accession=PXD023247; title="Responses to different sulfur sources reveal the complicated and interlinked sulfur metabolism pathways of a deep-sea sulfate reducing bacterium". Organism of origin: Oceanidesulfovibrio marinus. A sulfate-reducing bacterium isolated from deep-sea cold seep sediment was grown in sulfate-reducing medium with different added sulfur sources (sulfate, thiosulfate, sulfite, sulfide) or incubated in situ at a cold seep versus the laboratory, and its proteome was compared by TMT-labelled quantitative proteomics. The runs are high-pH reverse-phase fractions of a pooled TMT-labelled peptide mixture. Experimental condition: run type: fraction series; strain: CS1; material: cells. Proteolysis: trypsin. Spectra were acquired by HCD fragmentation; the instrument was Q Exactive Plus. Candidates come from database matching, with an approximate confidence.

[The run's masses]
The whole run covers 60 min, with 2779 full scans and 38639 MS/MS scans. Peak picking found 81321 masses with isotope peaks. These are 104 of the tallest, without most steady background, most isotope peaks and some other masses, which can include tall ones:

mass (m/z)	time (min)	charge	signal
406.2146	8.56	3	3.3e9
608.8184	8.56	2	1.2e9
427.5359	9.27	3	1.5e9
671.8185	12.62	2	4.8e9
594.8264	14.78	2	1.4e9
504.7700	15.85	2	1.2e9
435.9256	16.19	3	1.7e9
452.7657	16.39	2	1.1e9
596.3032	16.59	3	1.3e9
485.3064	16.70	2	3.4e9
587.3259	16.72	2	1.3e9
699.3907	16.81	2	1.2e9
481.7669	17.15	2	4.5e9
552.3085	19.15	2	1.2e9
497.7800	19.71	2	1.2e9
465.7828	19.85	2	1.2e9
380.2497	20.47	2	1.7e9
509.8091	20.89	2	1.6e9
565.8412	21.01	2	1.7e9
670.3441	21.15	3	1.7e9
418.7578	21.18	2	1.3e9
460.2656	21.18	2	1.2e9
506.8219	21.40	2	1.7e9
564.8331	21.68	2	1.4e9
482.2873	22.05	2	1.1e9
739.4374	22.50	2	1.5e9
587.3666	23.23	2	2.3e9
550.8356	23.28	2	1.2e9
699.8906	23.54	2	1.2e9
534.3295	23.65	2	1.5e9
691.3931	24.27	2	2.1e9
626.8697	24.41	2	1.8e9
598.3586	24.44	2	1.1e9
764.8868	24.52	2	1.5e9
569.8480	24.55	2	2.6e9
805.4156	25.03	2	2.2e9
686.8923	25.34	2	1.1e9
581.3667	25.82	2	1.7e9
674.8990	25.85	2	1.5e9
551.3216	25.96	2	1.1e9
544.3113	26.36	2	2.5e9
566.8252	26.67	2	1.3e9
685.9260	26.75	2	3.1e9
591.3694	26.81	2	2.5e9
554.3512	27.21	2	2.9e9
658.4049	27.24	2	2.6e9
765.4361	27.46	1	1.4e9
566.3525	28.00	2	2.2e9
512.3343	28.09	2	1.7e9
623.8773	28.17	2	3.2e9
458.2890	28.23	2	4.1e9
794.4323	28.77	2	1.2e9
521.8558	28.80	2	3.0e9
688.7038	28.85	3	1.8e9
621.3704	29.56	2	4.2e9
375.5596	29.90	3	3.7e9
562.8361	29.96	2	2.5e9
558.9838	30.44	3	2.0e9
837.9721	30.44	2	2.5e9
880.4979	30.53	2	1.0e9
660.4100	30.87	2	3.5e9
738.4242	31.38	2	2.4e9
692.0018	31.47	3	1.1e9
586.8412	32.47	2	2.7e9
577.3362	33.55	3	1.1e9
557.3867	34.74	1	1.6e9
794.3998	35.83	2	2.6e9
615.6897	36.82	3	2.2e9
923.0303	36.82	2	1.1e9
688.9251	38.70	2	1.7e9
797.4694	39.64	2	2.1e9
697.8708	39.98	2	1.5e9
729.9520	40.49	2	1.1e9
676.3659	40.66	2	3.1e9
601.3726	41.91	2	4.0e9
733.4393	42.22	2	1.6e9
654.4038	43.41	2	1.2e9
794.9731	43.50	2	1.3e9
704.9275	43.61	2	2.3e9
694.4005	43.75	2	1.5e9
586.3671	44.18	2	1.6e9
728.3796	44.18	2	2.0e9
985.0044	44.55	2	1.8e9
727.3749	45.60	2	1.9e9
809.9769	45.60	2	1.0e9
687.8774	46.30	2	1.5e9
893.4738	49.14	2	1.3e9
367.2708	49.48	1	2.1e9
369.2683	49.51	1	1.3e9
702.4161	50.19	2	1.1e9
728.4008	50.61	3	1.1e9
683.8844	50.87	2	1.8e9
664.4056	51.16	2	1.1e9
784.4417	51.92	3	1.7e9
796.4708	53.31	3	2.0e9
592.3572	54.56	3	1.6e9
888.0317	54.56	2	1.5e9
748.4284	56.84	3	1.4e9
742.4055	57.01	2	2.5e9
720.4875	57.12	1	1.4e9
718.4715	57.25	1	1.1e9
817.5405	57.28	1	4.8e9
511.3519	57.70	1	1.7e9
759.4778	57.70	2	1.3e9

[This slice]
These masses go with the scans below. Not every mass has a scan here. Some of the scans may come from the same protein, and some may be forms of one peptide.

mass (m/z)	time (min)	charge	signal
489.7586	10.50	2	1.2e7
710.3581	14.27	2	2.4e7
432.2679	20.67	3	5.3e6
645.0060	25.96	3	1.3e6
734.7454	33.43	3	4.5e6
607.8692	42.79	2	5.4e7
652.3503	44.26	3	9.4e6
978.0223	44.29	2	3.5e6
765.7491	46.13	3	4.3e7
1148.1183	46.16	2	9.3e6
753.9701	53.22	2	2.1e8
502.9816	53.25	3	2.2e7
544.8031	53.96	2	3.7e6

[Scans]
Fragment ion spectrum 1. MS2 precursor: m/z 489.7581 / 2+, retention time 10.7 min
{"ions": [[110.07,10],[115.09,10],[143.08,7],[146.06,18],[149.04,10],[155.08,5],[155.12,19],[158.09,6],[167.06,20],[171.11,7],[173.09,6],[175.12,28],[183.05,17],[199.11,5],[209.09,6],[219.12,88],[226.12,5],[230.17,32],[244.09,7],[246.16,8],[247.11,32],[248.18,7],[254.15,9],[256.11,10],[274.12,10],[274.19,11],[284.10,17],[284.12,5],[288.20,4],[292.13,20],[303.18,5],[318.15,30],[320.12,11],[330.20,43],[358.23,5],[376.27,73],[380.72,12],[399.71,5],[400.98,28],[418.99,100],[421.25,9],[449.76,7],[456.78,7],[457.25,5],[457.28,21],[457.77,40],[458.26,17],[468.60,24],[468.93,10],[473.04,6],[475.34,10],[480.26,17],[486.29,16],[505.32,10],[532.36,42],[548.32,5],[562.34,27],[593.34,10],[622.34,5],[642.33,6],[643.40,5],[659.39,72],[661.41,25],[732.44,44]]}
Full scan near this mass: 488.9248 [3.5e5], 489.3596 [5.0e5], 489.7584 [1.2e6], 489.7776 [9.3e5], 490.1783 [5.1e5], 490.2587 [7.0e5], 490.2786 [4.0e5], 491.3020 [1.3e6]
Peak annotations: 175.12 y(1)+; 246.16 y(2)+; 480.26 y(4)+; 593.34 y(5)+; 143.08 b(2)+; 158.09 y(1)-NH3+; 115.09 a(2)+
Interpretation: AADQIAYAR
How sure: 0.60
From: ATP synthase epsilon chain (atpC, A0A6P1ZNR2), if the peptide is right

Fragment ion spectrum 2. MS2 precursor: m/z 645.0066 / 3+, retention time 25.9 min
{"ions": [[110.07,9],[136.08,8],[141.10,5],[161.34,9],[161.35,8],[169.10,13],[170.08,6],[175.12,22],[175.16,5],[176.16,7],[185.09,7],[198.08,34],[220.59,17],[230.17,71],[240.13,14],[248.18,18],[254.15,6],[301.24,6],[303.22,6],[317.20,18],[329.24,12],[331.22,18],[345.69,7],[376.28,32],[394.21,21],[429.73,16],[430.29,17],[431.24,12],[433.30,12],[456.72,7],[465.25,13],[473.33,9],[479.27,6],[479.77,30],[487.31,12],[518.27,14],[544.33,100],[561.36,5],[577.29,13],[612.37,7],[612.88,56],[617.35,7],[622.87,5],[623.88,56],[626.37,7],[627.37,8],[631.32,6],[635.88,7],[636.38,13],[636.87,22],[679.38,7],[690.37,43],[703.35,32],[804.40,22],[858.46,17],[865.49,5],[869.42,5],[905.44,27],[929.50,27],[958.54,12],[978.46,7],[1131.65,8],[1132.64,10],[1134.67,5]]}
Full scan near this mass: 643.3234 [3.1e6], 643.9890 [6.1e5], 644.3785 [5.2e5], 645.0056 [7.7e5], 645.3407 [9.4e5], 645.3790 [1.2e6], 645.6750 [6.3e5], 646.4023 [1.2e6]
Peak annotations: 175.12 y(1)+; 431.24 y(5)+; 518.27 y(6)+; 703.35 y(8)+; 804.40 y(9)+; 905.44 y(10)+; 577.29 b(3)+; 690.37 b(4)+; 858.46 b(6)+; 929.50 b(7)+; 626.37 b(4)-CH4SO+; 865.49 b(7)-CH4SO+; 240.13 int. PAA; 230.17 tag ion
Interpretation: (tmt)-M(ox)AELPAAVTTGQSGGAAR
How sure: 0.99
From: Leucine-binding protein domain-containing protein (E8L03_14930, A0ABX6NIV5)

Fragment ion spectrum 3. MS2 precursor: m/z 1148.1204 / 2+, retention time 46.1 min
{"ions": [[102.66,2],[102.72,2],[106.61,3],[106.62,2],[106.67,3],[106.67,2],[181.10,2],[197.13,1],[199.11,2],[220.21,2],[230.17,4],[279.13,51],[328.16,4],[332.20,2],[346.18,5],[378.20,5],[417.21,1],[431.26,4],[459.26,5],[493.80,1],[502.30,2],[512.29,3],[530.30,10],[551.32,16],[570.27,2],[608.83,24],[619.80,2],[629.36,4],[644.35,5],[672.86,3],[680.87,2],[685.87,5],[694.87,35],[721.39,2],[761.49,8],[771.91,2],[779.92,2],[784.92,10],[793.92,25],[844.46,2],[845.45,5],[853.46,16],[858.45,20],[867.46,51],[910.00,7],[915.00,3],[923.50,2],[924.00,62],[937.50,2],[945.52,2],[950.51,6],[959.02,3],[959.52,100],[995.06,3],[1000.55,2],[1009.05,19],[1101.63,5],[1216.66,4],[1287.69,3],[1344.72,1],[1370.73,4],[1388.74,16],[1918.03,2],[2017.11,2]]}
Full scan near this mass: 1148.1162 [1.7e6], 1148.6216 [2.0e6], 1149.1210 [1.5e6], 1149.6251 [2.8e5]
Peak annotations: 279.13 y(2)+; 378.20 y(3)+; 761.49 b(3)+; 1101.63 b(6)+; 1216.66 b(7)+; 1287.69 b(8)+; 644.35 b(8)++; 1388.74 b(9)+; 694.87 b(9)++; 793.92 b(11)++; 867.46 b(12)++; 924.00 b(13)++; 1918.03 b(14)+; 959.52 b(14)++; 2017.11 b(15)+; 1009.05 b(15)++; 937.50 y(15)-H2O++; 1370.73 b(9)-H2O+; 685.87 b(9)-H2O++; 784.92 b(11)-H2O++; 858.45 b(12)-H2O++; 915.00 b(13)-H2O++; 950.51 b(14)-H2O++; 1000.55 b(15)-NH3++; 181.10 int. TP-H2O; 197.13 int. VP; 199.11 int. TP; 328.16 int. PTF-H2O; 332.20 int. FIA; 346.18 int. PTF; 431.26 int. FIAV; 459.26 int. PTFI; 530.30 int. PTFIA; 629.36 int. PTFIAV; 230.17 tag ion
Interpretation: (tmt)-SSK(tmt)PQDDATPTFIAVPY
How sure: 0.99
From: Uncharacterized protein (E8L03_02615, A0ABX6NE63)

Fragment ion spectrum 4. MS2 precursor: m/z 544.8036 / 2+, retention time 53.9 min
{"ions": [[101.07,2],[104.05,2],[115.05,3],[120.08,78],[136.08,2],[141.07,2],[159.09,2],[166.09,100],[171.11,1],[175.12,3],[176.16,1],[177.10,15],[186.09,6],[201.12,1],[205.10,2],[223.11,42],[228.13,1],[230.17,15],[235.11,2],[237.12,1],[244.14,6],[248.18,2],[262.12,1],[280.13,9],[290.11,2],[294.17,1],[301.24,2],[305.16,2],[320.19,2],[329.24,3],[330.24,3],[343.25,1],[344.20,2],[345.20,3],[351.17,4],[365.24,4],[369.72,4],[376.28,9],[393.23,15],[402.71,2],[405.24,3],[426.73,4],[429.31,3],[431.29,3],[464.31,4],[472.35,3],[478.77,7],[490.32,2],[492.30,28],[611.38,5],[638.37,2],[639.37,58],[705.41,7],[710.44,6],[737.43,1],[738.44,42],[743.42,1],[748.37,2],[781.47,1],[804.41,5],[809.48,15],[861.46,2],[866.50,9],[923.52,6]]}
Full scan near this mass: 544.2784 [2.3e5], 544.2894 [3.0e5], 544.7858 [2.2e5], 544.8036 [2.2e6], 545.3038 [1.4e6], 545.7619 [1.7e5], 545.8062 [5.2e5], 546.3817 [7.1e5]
Peak annotations: 166.09 y(1)+; 223.11 y(2)+; 280.13 y(3)+; 351.17 y(4)+; 393.23 b(1)+; 492.30 b(2)+; 639.37 b(3)+; 738.44 b(4)+; 809.48 b(5)+; 866.50 b(6)+; 923.52 b(7)+; 205.10 y(2)-H2O+; 262.12 y(3)-H2O+; 365.24 a(1)+; 464.31 a(2)+; 611.38 a(3)+; 710.44 a(4)+; 781.47 a(5)+; 115.05 int. GG; 171.11 int. VA; 186.09 int. AGG; 228.13 int. VAG; 120.08 imm F; 136.08 imm Y; 230.17 tag ion
Interpretation: (tmt)-YVFVAGGF
How sure: 0.99
From: ATP synthase epsilon chain (atpC, A0A6P1ZNR2)

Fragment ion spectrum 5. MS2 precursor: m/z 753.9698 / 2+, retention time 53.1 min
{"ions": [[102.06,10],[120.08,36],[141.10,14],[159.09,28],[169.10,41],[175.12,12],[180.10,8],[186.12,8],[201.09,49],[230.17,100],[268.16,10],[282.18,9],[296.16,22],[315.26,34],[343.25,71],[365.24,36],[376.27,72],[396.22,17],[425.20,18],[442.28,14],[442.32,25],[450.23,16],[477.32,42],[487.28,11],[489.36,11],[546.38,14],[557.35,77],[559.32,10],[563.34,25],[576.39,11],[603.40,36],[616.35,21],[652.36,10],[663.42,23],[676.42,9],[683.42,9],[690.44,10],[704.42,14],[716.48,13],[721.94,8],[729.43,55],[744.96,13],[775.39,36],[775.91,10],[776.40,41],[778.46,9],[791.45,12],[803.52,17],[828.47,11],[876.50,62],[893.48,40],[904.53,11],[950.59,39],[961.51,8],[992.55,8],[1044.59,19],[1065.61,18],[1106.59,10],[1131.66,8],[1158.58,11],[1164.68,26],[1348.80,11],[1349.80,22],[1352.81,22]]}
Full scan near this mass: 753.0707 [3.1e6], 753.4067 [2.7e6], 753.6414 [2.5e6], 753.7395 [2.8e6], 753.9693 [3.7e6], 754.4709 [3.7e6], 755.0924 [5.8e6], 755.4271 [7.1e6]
Peak annotations: 376.27 y(1)+; 489.36 y(2)+; 546.38 y(3)+; 603.40 y(4)+; 716.48 y(5)+; 803.52 y(6)+; 950.59 y(7)+; 1065.61 y(8)+; 1164.68 y(9)+; 343.25 b(1)+; 442.32 b(2)+; 557.35 b(3)+; 704.42 b(4)+; 791.45 b(5)+; 904.53 b(6)+; 1131.66 b(9)+; 315.26 a(1)+; 676.42 a(4)+; 744.96 p-H2O++; 120.08 imm F; 230.17 tag ion
Interpretation: (tmt)-IVDFSLGGLK(tmt)
How sure: 0.99
From: PilZ domain-containing protein (E8L03_14450, A0ABX6NHD6)

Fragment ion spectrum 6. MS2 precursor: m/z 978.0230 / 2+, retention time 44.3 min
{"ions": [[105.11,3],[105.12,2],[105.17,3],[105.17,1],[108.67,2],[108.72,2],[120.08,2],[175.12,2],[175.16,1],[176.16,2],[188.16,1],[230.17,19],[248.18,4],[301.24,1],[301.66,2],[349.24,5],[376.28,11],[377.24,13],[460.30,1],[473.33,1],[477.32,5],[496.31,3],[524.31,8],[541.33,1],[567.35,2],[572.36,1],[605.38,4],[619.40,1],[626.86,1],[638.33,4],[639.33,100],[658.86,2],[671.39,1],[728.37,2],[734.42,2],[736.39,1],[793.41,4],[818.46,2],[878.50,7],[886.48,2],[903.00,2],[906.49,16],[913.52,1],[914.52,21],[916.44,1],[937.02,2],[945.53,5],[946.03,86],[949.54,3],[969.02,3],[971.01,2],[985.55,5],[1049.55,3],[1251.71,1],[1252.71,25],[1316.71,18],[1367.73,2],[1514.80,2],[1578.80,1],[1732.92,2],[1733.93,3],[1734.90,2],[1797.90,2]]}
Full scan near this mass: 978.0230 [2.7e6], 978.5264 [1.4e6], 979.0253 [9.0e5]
Peak annotations: 376.28 y(1)+; 477.32 y(2)+; 605.38 y(3)+; 734.42 y(4)+; 1049.55 y(7)+; 1316.71 y(10)+; 658.86 y(10)++; 1578.80 y(12)+; 377.24 b(1)+; 524.31 b(2)+; 639.33 b(3)+; 736.39 b(4)+; 793.41 b(5)+; 906.49 b(6)+; 460.30 y(2)-NH3+; 914.52 y(6)-CH4SO+; 985.55 y(7)-CH4SO+; 1252.71 y(10)-CH4SO+; 626.86 y(10)-CH4SO++; 1367.73 y(11)-CH4SO+; 1514.80 y(12)-CH4SO+; 349.24 a(1)+; 496.31 a(2)+; 878.50 a(6)+; 946.03 p-CH4SO++; 969.02 p-H2O++; 120.08 imm F; 230.17 tag ion
Interpretation: (tmt)-FFDPGLAPM(ox)EQTK(tmt)
How sure: 0.99
From: Uncharacterized protein (E8L03_02615, A0ABX6NE63)

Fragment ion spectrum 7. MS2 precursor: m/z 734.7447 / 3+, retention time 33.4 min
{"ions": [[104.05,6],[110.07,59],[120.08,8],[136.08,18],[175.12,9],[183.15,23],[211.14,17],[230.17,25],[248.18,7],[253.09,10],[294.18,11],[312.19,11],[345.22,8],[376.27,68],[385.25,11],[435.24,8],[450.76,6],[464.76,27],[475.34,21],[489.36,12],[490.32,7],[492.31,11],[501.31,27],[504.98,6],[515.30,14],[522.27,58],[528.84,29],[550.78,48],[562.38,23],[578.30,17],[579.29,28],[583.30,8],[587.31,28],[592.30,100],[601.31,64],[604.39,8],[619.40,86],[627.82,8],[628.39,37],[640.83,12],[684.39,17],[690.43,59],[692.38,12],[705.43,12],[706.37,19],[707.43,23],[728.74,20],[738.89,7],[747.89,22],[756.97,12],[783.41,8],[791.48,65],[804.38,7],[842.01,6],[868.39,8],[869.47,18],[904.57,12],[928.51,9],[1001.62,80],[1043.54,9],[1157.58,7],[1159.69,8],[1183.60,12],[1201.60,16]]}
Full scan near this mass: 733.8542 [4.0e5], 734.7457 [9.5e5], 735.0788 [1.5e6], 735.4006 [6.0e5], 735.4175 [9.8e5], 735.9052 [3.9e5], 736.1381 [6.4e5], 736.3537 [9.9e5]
Peak annotations: 376.27 y(1)+; 475.34 y(2)+; 562.38 y(3)+; 619.40 y(4)+; 690.43 y(5)+; 791.48 y(6)+; 904.57 y(7)+; 1001.62 y(8)+; 501.31 y(8)++; 1159.69 y(10)+; 515.30 b(3)+; 628.39 b(4)+; 928.51 b(6)+; 464.76 b(6)++; 1043.54 b(7)+; 522.27 b(7)++; 550.78 b(8)++; 1201.60 b(9)+; 601.31 b(9)++; 706.37 b(11)++; 492.31 y(8)-H2O++; 1183.60 b(9)-H2O+; 592.30 b(9)-H2O++; 640.83 b(10)-H2O++; 747.89 b(12)-H2O++; 783.41 b(13)-H2O++; 728.74 p-H2O+++; 183.15 int. PL-CO; 211.14 int. PL; 253.09 int. HD; 294.18 int. TPL-H2O; 312.19 int. TPL; 110.07 imm H; 136.08 imm Y; 230.17 tag ion
Interpretation: (tmt)-EGVLYHDGTPLTAGSVK(tmt)
How sure: 0.99
From: ABC transporter substrate-binding protein (E8L03_19535, A0ABX6NJW6)

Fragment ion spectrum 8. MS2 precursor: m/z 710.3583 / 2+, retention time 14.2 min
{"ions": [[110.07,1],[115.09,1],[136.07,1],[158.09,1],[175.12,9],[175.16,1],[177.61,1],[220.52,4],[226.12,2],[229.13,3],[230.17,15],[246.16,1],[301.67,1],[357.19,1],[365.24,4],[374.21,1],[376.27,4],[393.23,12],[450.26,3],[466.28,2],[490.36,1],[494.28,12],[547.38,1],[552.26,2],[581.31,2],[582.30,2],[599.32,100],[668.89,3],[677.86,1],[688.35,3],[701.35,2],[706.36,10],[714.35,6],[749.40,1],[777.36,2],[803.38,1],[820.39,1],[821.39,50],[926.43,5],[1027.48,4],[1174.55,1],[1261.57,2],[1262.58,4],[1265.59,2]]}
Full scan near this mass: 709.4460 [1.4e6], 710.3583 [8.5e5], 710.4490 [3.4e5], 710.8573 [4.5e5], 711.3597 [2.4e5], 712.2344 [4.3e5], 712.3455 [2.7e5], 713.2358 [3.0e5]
Peak annotations: 175.12 y(1)+; 246.16 y(2)+; 374.21 y(4)+; 599.32 y(6)+; 714.35 y(7)+; 926.43 y(9)+; 1027.48 y(10)+; 393.23 b(1)+; 494.28 b(2)+; 706.36 b(4)+; 821.39 b(5)+; 1174.55 b(9)+; 158.09 y(1)-NH3+; 229.13 y(2)-NH3+; 357.19 y(4)-NH3+; 582.30 y(6)-NH3+; 688.35 b(4)-H2O+; 803.38 b(5)-H2O+; 365.24 a(1)+; 466.28 a(2)+; 701.35 p-H2O++; 226.12 int. PQ; 136.07 imm Y; 230.17 tag ion
Interpretation: (tmt)-YTPDDPQGAAR
How sure: 0.98
From: Leucine-binding protein domain-containing protein (E8L03_14930, A0ABX6NIV5)

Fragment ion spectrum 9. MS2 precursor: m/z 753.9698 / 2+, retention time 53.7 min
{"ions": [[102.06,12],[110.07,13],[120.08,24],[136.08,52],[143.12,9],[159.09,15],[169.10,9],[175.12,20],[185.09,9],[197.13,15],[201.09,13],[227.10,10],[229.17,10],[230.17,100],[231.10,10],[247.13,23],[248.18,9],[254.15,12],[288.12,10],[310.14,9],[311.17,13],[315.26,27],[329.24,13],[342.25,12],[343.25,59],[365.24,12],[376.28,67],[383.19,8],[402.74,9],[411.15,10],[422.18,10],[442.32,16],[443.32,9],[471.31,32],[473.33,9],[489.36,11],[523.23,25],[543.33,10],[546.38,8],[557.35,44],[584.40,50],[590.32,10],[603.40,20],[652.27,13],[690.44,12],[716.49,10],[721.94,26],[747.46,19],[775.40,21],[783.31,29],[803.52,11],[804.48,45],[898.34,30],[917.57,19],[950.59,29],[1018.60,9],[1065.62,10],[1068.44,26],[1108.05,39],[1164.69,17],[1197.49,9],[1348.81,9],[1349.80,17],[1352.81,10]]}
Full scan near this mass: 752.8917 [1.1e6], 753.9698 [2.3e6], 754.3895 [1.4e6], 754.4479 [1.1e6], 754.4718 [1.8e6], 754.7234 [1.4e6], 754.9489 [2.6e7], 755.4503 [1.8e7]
Same precursor as scan 5. Shared peaks include that scan's y(2)+, y(3)+, y(4)+, y(5)+, y(6)+, y(7)+, y(8)+ and y(9)+.
Peak annotations: 376.28 y(1)+; 489.36 y(2)+; 546.38 y(3)+; 603.40 y(4)+; 716.49 y(5)+; 803.52 y(6)+; 950.59 y(7)+; 1065.62 y(8)+; 1164.69 y(9)+; 343.25 b(1)+; 442.32 b(2)+; 557.35 b(3)+; 315.26 a(1)+; 120.08 imm F; 230.17 tag ion
Interpretation: (tmt)-IVDFSLGGLK(tmt)
How sure: 0.99
From: PilZ domain-containing protein (E8L03_14450, A0ABX6NHD6)

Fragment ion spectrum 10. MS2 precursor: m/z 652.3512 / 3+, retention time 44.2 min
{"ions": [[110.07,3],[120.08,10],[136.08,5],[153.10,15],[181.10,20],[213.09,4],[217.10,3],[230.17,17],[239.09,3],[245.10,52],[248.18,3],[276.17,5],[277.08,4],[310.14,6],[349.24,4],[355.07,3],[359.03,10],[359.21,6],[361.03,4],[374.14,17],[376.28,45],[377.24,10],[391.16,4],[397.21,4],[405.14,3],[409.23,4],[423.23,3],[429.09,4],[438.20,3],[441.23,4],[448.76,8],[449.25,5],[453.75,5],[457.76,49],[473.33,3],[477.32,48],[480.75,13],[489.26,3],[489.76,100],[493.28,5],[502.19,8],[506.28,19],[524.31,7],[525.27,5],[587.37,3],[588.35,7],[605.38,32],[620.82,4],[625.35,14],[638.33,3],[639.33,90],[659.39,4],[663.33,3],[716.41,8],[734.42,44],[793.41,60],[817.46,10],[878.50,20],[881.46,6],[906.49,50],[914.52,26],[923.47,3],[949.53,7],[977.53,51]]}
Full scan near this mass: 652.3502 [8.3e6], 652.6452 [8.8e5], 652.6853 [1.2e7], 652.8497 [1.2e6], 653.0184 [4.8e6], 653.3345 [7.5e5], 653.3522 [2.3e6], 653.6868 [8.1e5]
Same neutral mass as scan 6, in a different charge state and at about the same time. The peaks in common include scan 6's b(2)+, b(3)+, b(5)+, b(6)+, y(1)+, y(2)+, y(3)+ and y(4)+.
Peak annotations: 376.28 y(1)+; 477.32 y(2)+; 605.38 y(3)+; 734.42 y(4)+; 881.46 y(5)+; 441.23 y(5)++; 489.76 y(6)++; 525.27 y(7)++; 377.24 b(1)+; 524.31 b(2)+; 639.33 b(3)+; 793.41 b(5)+; 906.49 b(6)+; 977.53 b(7)+; 587.37 y(3)-H2O+; 588.35 y(3)-NH3+; 716.41 y(4)-H2O+; 817.46 y(5)-CH4SO+; 409.23 y(5)-CH4SO++; 914.52 y(6)-CH4SO+; 457.76 y(6)-CH4SO++; 480.75 y(6)-H2O++; 493.28 y(7)-CH4SO++; 349.24 a(1)+; 878.50 a(6)+; 949.53 a(7)+; 213.09 int. DP; 217.10 int. PM(ox)-CO; 245.10 int. PM(ox); 277.08 int. M(ox)E; 374.14 int. PM(ox)E; 405.14 int. M(ox)EQ; 502.19 int. PM(ox)EQ; 120.08 imm F; 230.17 tag ion
Interpretation: (tmt)-FFDPGLAPM(ox)EQTK(tmt)
How sure: 0.99
From: Uncharacterized protein (E8L03_02615, A0ABX6NE63)

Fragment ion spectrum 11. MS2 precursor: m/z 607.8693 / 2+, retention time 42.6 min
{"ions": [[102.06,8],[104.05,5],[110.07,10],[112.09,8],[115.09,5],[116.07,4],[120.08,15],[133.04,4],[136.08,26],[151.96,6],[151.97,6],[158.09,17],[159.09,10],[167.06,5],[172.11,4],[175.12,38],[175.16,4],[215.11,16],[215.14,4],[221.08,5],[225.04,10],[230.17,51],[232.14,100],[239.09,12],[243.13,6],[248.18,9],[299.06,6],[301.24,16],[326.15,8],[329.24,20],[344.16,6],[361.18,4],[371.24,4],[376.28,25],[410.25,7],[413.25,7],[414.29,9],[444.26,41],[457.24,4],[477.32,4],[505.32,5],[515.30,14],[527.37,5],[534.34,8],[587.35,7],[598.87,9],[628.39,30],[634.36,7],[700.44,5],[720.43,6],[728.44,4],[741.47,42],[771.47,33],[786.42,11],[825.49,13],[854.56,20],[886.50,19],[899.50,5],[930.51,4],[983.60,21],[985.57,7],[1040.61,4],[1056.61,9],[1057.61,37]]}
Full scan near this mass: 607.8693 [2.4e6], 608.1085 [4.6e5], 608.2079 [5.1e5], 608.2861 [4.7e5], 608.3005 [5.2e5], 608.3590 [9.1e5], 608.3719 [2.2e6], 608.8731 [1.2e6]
Peak annotations: 175.12 y(1)+; 232.14 y(2)+; 361.18 y(3)+; 587.35 y(5)+; 700.44 y(6)+; 771.47 y(7)+; 886.50 y(8)+; 329.24 b(1)+; 444.26 b(2)+; 515.30 b(3)+; 628.39 b(4)+; 741.47 b(5)+; 854.56 b(6)+; 983.60 b(7)+; 1040.61 b(8)+; 158.09 y(1)-NH3+; 215.11 y(2)-NH3+; 344.16 y(3)-NH3+; 457.24 y(4)-NH3+; 301.24 a(1)+; 598.87 p-H2O++; 215.14 int. LE-CO; 243.13 int. LE; 102.06 imm E; 112.09 imm R-NH3; 230.17 tag ion
Interpretation: (tmt)-VDALLLEGR
How sure: 0.99
From: ABC transporter substrate-binding protein (E8L03_19535, A0ABX6NJW6)

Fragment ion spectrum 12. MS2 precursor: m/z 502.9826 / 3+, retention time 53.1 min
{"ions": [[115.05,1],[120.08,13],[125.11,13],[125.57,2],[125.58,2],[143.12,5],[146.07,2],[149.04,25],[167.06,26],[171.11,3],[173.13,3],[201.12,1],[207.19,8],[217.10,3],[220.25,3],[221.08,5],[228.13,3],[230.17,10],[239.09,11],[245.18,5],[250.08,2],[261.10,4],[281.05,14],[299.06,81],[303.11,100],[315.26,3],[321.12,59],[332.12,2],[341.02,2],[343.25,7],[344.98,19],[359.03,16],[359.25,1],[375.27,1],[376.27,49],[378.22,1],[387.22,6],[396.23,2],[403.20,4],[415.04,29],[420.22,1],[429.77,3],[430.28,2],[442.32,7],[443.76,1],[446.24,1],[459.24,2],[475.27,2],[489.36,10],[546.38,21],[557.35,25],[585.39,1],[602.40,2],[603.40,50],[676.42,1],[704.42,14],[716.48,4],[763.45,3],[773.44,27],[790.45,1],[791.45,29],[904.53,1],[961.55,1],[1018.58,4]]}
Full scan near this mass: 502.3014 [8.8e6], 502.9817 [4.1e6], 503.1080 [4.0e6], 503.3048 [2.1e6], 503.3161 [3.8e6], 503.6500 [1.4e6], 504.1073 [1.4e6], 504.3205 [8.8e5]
The same neutral mass as scan 5, at another charge and at about the same time. Recurring here: that scan's b(4)+, b(5)+, b(6)+, y(1)+, y(2)+, y(3)+, y(4)+ and y(5)+.
Peak annotations: 376.27 y(1)+; 489.36 y(2)+; 245.18 y(2)++; 546.38 y(3)+; 603.40 y(4)+; 716.48 y(5)+; 343.25 b(1)+; 442.32 b(2)+; 557.35 b(3)+; 704.42 b(4)+; 791.45 b(5)+; 904.53 b(6)+; 961.55 b(7)+; 1018.58 b(8)+; 359.25 y(1)-NH3+; 773.44 b(5)-H2O+; 315.26 a(1)+; 676.42 a(4)+; 763.45 a(5)+; 228.13 int. LGG; 120.08 imm F; 230.17 tag ion
Interpretation: (tmt)-IVDFSLGGLK(tmt)
How sure: 0.99
From: PilZ domain-containing protein (E8L03_14450, A0ABX6NHD6)

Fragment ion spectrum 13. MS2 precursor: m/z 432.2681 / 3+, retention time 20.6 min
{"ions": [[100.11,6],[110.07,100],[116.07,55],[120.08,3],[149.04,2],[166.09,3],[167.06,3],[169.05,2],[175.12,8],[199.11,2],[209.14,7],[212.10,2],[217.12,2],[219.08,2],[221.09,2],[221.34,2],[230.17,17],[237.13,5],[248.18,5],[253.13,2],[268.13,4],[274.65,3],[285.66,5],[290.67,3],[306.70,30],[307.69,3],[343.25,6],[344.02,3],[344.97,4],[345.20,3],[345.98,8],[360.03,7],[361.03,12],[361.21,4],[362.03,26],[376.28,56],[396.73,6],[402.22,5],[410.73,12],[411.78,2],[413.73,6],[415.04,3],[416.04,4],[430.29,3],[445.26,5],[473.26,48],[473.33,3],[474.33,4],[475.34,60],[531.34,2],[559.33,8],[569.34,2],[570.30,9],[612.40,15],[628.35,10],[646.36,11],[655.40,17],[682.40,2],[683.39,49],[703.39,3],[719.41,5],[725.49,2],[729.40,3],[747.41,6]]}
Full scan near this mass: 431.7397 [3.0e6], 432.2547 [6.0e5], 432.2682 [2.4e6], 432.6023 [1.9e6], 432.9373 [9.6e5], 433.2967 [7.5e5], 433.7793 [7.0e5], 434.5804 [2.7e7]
Peak annotations: 376.28 y(1)+; 475.34 y(2)+; 612.40 y(3)+; 306.70 y(3)++; 725.49 y(4)+; 411.78 y(5)++; 345.20 b(1)+; 402.22 b(2)+; 473.26 b(3)+; 570.30 b(4)+; 683.39 b(5)+; 410.73 b(6)++; 445.26 a(3)+; 655.40 a(5)+; 209.14 int. HV-CO; 237.13 int. HV; 110.07 imm H; 230.17 tag ion
Interpretation: (tmt)-DGAPLHVK(tmt)
How sure: 0.99
From: ABC transporter substrate-binding protein (E8L03_19535, A0ABX6NJW6)

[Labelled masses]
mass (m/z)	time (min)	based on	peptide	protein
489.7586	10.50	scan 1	AADQIAYAR (uncertain)	atpC, if the peptide is right
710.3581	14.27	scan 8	(tmt)-YTPDDPQGAAR	Leucine-binding protein domain-containing protein (A0ABX6NIV5)
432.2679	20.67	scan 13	(tmt)-DGAPLHVK(tmt)	ABC transporter substrate-binding protein (A0ABX6NJW6)
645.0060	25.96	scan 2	(tmt)-M(ox)AELPAAVTTGQSGGAAR	Leucine-binding protein domain-containing protein (A0ABX6NIV5)
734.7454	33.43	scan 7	(tmt)-EGVLYHDGTPLTAGSVK(tmt)	ABC transporter substrate-binding protein (A0ABX6NJW6)
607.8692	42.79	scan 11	(tmt)-VDALLLEGR	ABC transporter substrate-binding protein (A0ABX6NJW6)
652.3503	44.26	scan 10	(tmt)-FFDPGLAPM(ox)EQTK(tmt)	Uncharacterized protein (A0ABX6NE63)
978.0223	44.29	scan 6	(tmt)-FFDPGLAPM(ox)EQTK(tmt)	Uncharacterized protein (A0ABX6NE63)
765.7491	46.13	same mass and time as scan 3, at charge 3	(tmt)-SSK(tmt)PQDDATPTFIAVPY	Uncharacterized protein (A0ABX6NE63)
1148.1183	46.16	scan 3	(tmt)-SSK(tmt)PQDDATPTFIAVPY	Uncharacterized protein (A0ABX6NE63)
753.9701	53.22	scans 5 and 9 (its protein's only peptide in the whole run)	(tmt)-IVDFSLGGLK(tmt)	PilZ domain-containing protein (A0ABX6NHD6) (rests on one peptide)
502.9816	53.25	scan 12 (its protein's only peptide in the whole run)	(tmt)-IVDFSLGGLK(tmt)	PilZ domain-containing protein (A0ABX6NHD6) (rests on one peptide)
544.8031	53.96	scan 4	(tmt)-YVFVAGGF	atpC

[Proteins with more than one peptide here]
- Scans 2 and 8: 2 peptides of Leucine-binding protein domain-containing protein (E8L03_14930, A0ABX6NIV5). These scans cover residues 172-189 and 257-267 of its 459 residues.
- Scans 3, 6 and 10: 2 peptides of Uncharacterized protein (E8L03_02615, A0ABX6NE63). These scans cover residues 2-18 and 37-49 of its 287 residues.
- Scans 7, 11 and 13: 3 peptides of ABC transporter substrate-binding protein (E8L03_19535, A0ABX6NJW6). These scans cover residues 95-111, 350-357 and 447-455 of its 517 residues.